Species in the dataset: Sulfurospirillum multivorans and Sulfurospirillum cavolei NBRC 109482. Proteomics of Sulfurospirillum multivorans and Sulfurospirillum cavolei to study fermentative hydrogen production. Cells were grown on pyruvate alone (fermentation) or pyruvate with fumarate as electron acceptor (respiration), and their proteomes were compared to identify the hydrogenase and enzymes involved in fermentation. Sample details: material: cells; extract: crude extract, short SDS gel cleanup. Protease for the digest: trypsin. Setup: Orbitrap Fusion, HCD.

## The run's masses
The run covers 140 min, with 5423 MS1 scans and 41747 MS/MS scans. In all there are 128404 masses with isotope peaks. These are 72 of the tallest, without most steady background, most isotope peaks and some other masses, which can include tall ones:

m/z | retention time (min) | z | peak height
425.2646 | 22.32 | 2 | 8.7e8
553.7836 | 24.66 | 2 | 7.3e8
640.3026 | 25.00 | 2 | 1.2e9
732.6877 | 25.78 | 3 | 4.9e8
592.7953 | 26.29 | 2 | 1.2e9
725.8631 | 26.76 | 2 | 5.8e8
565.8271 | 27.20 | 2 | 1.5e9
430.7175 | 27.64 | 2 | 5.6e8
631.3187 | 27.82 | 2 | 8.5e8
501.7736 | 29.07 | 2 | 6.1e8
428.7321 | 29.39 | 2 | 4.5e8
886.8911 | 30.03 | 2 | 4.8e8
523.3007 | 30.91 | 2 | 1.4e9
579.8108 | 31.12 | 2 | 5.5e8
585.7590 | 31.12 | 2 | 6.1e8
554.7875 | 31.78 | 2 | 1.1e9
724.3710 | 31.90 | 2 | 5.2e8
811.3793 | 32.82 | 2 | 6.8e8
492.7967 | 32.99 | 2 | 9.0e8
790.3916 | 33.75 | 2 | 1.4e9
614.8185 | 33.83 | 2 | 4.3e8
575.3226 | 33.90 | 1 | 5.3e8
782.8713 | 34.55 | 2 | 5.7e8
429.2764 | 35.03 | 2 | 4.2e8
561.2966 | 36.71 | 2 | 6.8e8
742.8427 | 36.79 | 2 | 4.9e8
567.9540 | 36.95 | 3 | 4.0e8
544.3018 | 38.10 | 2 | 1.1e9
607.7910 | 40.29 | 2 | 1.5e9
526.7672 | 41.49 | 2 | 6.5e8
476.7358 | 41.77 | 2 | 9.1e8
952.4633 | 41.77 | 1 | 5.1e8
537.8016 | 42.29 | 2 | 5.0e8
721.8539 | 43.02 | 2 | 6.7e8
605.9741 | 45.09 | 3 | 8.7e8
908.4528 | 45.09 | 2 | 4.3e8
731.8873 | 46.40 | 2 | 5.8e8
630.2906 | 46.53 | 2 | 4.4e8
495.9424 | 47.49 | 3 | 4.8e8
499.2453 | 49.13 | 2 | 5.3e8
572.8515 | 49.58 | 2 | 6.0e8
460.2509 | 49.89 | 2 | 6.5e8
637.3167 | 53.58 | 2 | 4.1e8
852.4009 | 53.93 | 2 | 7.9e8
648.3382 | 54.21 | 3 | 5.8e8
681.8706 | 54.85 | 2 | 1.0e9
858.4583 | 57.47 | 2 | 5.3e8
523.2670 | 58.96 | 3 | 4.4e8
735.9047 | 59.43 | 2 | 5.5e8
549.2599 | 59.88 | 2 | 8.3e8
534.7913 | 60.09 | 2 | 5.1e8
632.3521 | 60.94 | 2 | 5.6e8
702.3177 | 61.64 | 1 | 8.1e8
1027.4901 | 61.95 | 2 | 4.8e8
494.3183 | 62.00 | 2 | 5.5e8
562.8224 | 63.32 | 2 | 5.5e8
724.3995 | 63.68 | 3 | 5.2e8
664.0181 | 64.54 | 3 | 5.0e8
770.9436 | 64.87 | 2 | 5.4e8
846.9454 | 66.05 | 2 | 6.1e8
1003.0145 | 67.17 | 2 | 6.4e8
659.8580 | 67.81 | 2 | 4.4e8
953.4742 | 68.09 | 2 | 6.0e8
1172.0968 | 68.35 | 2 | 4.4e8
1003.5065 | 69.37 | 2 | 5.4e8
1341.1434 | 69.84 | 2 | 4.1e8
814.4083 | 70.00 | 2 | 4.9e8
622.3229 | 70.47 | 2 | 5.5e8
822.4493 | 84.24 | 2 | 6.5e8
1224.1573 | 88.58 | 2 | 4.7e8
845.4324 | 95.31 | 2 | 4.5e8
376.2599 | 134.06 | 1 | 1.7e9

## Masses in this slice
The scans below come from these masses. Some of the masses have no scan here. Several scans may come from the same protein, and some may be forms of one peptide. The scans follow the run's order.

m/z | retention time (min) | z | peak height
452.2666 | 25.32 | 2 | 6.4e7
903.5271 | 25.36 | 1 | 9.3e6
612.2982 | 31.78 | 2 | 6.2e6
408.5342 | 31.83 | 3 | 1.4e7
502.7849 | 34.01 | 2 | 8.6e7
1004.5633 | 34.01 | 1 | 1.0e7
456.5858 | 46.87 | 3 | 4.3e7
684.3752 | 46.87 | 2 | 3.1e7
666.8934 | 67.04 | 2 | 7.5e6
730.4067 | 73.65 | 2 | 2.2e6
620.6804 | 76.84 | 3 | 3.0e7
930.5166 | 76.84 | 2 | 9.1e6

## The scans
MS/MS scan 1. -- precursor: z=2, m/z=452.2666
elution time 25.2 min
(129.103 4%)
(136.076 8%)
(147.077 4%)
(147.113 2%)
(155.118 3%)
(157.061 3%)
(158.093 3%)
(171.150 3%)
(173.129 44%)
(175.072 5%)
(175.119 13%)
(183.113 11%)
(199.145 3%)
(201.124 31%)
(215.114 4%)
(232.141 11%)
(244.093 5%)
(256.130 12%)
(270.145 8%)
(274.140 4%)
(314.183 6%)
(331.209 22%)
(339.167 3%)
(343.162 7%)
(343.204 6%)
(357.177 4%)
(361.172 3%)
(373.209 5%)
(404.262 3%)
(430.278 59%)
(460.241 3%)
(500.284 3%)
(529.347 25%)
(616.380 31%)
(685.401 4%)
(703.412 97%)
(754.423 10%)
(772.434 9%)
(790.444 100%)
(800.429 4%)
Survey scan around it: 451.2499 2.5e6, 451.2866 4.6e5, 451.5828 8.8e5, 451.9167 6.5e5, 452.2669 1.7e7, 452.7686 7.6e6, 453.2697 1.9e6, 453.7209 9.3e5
Peak assignments: 175.119 y1 +R; 232.141 y2 +G; 331.209 y3 +V; 430.278 y4 +V; 529.347 y5 +V; 616.380 y6 +S; 703.412 y7 +S; 790.444 y8 +S; 201.124 b2 +IS; 158.093 y1-NH3; 215.114 y2-NH3; 314.183 y3-NH3; 685.401 y7-H2O; 343.204 y7-H2O 2+; 772.434 y8-H2O; 183.113 b2-H2O; 270.145 b3-H2O; 357.177 b4-H2O; 173.129 a2; 147.077 int SS-CO; 157.061 int SS-H2O; 171.150 int VV-CO; 175.072 int SS; 199.145 int VV; 256.130 int SSV-H2O; 274.140 int SSV; 361.172 int SSSV; 373.209 int SSVV
Candidate sequences:
  ISSSVVVGR (prob. 99%)

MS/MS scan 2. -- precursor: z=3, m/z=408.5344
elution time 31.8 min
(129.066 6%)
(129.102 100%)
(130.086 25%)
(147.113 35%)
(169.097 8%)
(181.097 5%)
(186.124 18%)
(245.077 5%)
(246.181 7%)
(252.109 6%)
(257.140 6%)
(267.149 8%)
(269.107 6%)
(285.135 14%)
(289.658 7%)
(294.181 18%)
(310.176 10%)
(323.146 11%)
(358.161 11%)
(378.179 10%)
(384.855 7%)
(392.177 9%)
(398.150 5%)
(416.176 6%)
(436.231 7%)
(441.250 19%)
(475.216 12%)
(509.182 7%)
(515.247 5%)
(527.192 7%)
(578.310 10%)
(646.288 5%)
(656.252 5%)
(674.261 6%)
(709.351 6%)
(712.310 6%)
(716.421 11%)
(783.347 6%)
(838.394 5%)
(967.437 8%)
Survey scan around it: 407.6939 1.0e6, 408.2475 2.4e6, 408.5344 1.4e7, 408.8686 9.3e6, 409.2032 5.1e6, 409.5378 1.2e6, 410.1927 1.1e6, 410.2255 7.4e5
Peak assignments: 147.113 y1 +K; 294.181 y2 +F; 441.250 y3 +F; 578.310 y4 +H; 289.658 y4 2+; 709.351 y5 +M; 838.394 y6 +E; 967.437 y7 +E; 384.855 y9 3+ +GK; 129.066 b2 +AG; 515.247 b5 +KEE; 646.288 b6 +M; 783.347 b7 +H; 392.177 b7 2+; 129.102 y1-H2O; 130.086 y1-NH3; 475.216 y7-H2O 2+; 398.150 int EMH; 416.176 int MHF; 527.192 int EEMH
Candidate sequences:
  AGKEEMHFFK (prob. 99%)

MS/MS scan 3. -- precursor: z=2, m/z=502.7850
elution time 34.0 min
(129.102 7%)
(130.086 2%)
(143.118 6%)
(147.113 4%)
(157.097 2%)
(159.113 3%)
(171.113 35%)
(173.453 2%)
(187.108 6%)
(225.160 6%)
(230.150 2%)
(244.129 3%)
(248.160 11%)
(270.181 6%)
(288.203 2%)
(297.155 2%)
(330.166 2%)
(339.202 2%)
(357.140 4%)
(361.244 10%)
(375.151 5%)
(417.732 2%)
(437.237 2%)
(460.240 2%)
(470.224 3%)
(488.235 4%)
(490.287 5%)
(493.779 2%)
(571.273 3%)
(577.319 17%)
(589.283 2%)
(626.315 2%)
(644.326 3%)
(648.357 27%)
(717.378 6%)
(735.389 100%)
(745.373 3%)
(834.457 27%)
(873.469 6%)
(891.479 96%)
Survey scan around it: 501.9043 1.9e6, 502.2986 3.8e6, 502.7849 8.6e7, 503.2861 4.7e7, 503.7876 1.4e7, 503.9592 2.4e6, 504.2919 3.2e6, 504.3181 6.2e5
Peak assignments: 147.113 y1 +K; 248.160 y2 +T; 361.244 y3 +L; 490.287 y4 +E; 577.319 y5 +S; 648.357 y6 +A; 735.389 y7 +S; 834.457 y8 +V; 417.732 y8 2+; 891.479 y9 +G; 171.113 b2 +IG; 270.181 b3 +V; 644.326 b7; 129.102 y1-H2O; 130.086 y1-NH3; 230.150 y2-H2O; 717.378 y7-H2O; 873.469 y9-H2O; 437.237 y9-H2O 2+; 339.202 b4-H2O; 626.315 b7-H2O; 143.118 a2; 493.779 parent-H2O 2+; 157.097 int GV; 159.113 int VS-CO; 187.108 int VS; 244.129 int GVS; 330.166 int SEL; 375.151 int SASE
Candidate sequences:
  IGVSASELTK (prob. 99%)

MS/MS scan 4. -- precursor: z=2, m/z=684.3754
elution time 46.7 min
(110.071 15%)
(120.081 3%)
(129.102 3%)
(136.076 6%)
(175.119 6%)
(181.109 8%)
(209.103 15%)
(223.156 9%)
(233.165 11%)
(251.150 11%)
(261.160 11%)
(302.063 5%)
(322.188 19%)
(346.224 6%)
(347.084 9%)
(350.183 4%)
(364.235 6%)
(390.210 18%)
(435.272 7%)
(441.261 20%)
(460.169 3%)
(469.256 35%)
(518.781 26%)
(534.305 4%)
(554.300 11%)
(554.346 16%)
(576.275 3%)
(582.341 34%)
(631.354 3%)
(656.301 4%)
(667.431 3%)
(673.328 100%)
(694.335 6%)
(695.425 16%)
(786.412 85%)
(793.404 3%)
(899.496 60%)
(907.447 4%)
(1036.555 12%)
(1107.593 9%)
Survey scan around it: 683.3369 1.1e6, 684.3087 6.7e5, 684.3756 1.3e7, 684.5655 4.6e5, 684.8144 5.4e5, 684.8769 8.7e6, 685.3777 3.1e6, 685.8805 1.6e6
Peak assignments: 175.119 y1 +R; 390.210 y3 +NT; 576.275 y5 +AD; 673.328 y6 +P; 786.412 y7 +I; 899.496 y8 +I; 1036.555 y9 +H; 518.781 y9 2+; 1107.593 y10 +A; 554.300 y10 2+; 261.160 b2 +FL; 469.256 b4 +AH; 582.341 b5 +I; 695.425 b6 +I; 656.301 y6-NH3; 233.165 a2; 441.261 a4; 554.346 a5; 667.431 a6; 181.109 int AH-CO; 209.103 int AH; 223.156 int HI-CO; 251.150 int HI; 322.188 int LAH; 364.235 int HII; 435.272 int LAHI; 110.071 Imm-H; 120.081 Imm-F
Candidate sequences:
  FLAHIIPADNTR (prob. 99%)

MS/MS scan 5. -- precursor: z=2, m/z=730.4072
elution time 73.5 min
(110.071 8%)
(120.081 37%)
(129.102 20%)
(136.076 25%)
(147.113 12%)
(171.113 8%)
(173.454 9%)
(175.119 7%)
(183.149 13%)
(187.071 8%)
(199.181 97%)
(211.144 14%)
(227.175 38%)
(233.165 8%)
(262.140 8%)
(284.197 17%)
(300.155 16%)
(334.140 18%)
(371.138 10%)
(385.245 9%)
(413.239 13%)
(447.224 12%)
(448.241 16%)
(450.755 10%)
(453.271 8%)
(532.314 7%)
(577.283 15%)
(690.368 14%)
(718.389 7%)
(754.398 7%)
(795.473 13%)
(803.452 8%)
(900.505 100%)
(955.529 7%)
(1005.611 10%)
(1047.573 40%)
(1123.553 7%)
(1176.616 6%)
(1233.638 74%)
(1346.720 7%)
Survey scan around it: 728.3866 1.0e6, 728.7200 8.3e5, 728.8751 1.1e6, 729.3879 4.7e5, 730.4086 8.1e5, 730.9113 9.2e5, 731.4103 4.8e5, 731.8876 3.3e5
Peak assignments: 147.113 y1 +K; 262.140 y2 +D; 448.241 y4 +SV; 577.283 y5 +E; 690.368 y6 +I; 803.452 y7 +L; 900.505 y8 +P; 450.755 y8 2+; 1047.573 y9 +F; 1176.616 y10 +E; 1233.638 y11 +G; 1346.720 y12 +L; 227.175 b2 +LL; 284.197 b3 +G; 413.239 b4 +E; 129.102 y1-H2O; 199.181 a2; 385.245 a4; 171.113 int LG; 183.149 int PL-CO; 187.071 int GE; 211.144 int PL; 300.155 int LGE; 334.140 int GEF; 447.224 int LGEF; 453.271 int PLIE; 120.081 Imm-F
Candidate sequences:
  LLGEFPLIESVDK (prob. 99%)

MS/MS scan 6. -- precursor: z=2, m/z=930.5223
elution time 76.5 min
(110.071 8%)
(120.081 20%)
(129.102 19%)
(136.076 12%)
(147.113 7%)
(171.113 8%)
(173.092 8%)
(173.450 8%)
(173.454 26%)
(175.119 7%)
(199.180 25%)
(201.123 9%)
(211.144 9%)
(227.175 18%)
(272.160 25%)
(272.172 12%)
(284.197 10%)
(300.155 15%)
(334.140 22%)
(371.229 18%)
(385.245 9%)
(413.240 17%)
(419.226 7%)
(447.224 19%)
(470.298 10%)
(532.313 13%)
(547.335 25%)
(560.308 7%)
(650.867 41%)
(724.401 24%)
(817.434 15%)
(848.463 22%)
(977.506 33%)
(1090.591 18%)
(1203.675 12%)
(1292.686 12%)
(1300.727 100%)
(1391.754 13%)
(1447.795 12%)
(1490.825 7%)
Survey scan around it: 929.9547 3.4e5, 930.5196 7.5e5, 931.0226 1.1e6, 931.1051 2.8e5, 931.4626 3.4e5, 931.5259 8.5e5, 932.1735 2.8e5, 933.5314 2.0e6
Against scan 5, the neutral mass is about 400.23 Da heavier. The peaks in common include that scan's b2, b3 and b4. Shifted by that mass: scan 5's y1 to 547.335 (y4 here), y4 to 848.463 (y7 here), y5 to 977.506 (y8 here), y6 to 1090.591 (y9 here), y7 to 1203.675 (y10 here).
Peak assignments: 175.119 y1 +R; 272.172 y2 +P; 547.335 y4 +KF; 848.463 y7 +SVD; 977.506 y8 +E; 1090.591 y9 +I; 1203.675 y10 +L; 1300.727 y11 +P; 650.867 y11 2+; 1447.795 y12 +F; 724.401 y12 2+; 817.434 y14 2+ +GE; 227.175 b2 +LL; 284.197 b3 +G; 413.240 b4 +E; 560.308 b5 +F; 199.180 a2; 385.245 a4; 532.313 a5; 171.113 int LG; 211.144 int PL; 300.155 int LGE; 334.140 int GEF; 447.224 int LGEF; 120.081 Imm-F
Candidate sequences:
  LLGEFPLIESVDKFPR (prob. 99%)

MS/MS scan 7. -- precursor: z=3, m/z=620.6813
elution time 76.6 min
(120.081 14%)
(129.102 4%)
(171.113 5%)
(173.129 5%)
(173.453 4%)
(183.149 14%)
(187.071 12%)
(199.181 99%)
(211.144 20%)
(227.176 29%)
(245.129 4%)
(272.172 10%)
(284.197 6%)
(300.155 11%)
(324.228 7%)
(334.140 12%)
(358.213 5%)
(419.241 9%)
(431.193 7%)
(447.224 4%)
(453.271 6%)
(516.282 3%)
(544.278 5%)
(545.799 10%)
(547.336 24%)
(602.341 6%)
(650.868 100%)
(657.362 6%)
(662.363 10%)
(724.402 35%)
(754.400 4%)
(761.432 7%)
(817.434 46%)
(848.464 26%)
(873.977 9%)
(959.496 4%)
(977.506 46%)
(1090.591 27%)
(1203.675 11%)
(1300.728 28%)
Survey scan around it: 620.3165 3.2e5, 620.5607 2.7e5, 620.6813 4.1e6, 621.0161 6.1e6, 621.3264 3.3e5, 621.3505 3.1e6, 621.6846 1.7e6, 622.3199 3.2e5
The same neutral mass as scan 6, in a different charge state and at about the same time. Shared peaks include scan 6's y7, y8, y9, y10, y11, y11 2+, y12 2+ and y14 2+.
Peak assignments: 272.172 y2 +PR; 419.241 y3 +F; 547.336 y4 +K; 662.363 y5 +D; 761.432 y6 +V; 848.464 y7 +S; 977.506 y8 +E; 1090.591 y9 +I; 545.799 y9 2+; 1203.675 y10 +L; 602.341 y10 2+; 1300.728 y11 +P; 650.868 y11 2+; 724.402 y12 2+ +F; 817.434 y14 2+ +GE; 873.977 y15 2+ +L; 227.176 b2 +LL; 284.197 b3 +G; 657.362 b6 +EFP; 959.496 y8-H2O; 199.181 a2; 171.113 int LG; 183.149 int PL-CO; 187.071 int GE; 211.144 int PL; 245.129 int FP; 300.155 int LGE; 324.228 int PLI; 334.140 int GEF; 358.213 int FPL; 431.193 int GEFP; 447.224 int LGEF; 453.271 int PLIE; 120.081 Imm-F
Candidate sequences:
  LLGEFPLIESVDKFPR (prob. 99%)

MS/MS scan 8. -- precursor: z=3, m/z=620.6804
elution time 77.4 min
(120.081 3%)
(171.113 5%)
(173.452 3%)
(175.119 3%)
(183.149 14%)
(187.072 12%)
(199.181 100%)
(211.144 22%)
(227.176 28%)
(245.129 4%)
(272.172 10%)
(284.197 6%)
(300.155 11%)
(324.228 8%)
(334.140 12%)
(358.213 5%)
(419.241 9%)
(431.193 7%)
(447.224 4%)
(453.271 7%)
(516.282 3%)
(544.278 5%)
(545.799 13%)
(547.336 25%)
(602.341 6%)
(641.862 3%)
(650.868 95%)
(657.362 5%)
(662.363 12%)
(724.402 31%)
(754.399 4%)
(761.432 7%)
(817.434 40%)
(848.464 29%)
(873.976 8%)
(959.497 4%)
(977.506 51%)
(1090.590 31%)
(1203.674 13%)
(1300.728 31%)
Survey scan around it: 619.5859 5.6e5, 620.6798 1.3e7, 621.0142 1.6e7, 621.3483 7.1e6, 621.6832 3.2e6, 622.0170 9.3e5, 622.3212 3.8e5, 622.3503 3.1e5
The same precursor as scan 7. Recurring here: that scan's y9 2+, y10, y10 2+, y11, y11 2+, y12 2+, y14 2+ and y15 2+.
Peak assignments: 175.119 y1 +R; 272.172 y2 +P; 419.241 y3 +F; 547.336 y4 +K; 662.363 y5 +D; 761.432 y6 +V; 848.464 y7 +S; 977.506 y8 +E; 1090.590 y9 +I; 545.799 y9 2+; 1203.674 y10 +L; 602.341 y10 2+; 1300.728 y11 +P; 650.868 y11 2+; 724.402 y12 2+ +F; 817.434 y14 2+ +GE; 873.976 y15 2+ +L; 227.176 b2 +LL; 284.197 b3 +G; 657.362 b6 +EFP; 959.497 y8-H2O; 641.862 y11-H2O 2+; 199.181 a2; 171.113 int LG; 183.149 int PL-CO; 187.072 int GE; 211.144 int PL; 245.129 int FP; 300.155 int LGE; 324.228 int PLI; 334.140 int GEF; 358.213 int FPL; 431.193 int GEFP; 447.224 int LGEF; 453.271 int PLIE; 120.081 Imm-F
Candidate sequences:
  LLGEFPLIESVDKFPR (prob. 99%)

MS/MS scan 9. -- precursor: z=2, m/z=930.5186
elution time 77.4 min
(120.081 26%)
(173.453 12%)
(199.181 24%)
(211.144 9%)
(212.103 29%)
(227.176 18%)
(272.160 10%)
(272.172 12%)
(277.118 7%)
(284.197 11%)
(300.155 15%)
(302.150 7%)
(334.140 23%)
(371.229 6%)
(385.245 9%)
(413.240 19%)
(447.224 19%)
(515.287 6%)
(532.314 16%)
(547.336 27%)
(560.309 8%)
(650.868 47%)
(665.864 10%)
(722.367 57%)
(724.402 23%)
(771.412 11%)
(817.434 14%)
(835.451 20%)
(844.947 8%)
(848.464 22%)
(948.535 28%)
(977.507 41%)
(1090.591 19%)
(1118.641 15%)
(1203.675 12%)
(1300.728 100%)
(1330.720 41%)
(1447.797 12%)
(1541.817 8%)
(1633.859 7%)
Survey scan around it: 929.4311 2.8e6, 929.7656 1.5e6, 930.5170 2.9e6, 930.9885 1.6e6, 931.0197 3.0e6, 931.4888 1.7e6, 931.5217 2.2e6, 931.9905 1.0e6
The same neutral mass as scan 7, at another charge. The peaks in common include that scan's y7, y8, y9, y10, y11, y11 2+, y12 2+ and y14 2+.
Peak assignments: 272.172 y2 +PR; 547.336 y4 +KF; 848.464 y7 +SVD; 977.507 y8 +E; 1090.591 y9 +I; 1203.675 y10 +L; 1300.728 y11 +P; 650.868 y11 2+; 1447.797 y12 +F; 724.402 y12 2+; 1633.859 y14 +GE; 817.434 y14 2+; 227.176 b2 +LL; 284.197 b3 +G; 413.240 b4 +E; 560.309 b5 +F; 199.181 a2; 385.245 a4; 532.314 a5; 211.144 int PL; 277.118 int EF; 300.155 int LGE; 334.140 int GEF; 447.224 int LGEF; 120.081 Imm-F
Candidate sequences:
  LLGEFPLIESVDKFPR (prob. 99%)
Probably co-isolated: ATFPNPDGILLPGMYVR [z=2] - 722.367 y6; 835.451 y7; 948.535 y8; 1118.641 y10; 1330.720 y12; 1541.817 y14

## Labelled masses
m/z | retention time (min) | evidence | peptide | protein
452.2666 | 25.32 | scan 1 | ISSSVVVGR | dapD
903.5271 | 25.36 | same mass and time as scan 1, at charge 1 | ISSSVVVGR | dapD
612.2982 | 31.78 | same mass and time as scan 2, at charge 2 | AGKEEMHFFK | dapD
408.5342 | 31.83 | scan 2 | AGKEEMHFFK | dapD
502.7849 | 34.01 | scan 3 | IGVSASELTK | dapD
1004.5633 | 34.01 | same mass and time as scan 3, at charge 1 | IGVSASELTK | dapD
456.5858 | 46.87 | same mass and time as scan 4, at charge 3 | FLAHIIPADNTR | dapD
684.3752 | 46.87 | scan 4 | FLAHIIPADNTR | dapD
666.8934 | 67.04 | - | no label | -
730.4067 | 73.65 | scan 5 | LLGEFPLIESVDK | dapD
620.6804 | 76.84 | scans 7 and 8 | LLGEFPLIESVDKFPR | dapD
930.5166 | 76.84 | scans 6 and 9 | LLGEFPLIESVDKFPR | dapD

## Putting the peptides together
- Scans 1, 2, 3, 4, 5, 6, 7, 8 and 9: 6 peptides of 2,3,4,5-tetrahydropyridine-2,6-dicarboxylate N-succinyltransferase (dapD, A0AA86E3B5). These scans cover residues 202-229, 271-279, 337-346 and 359-368 of its 405 residues.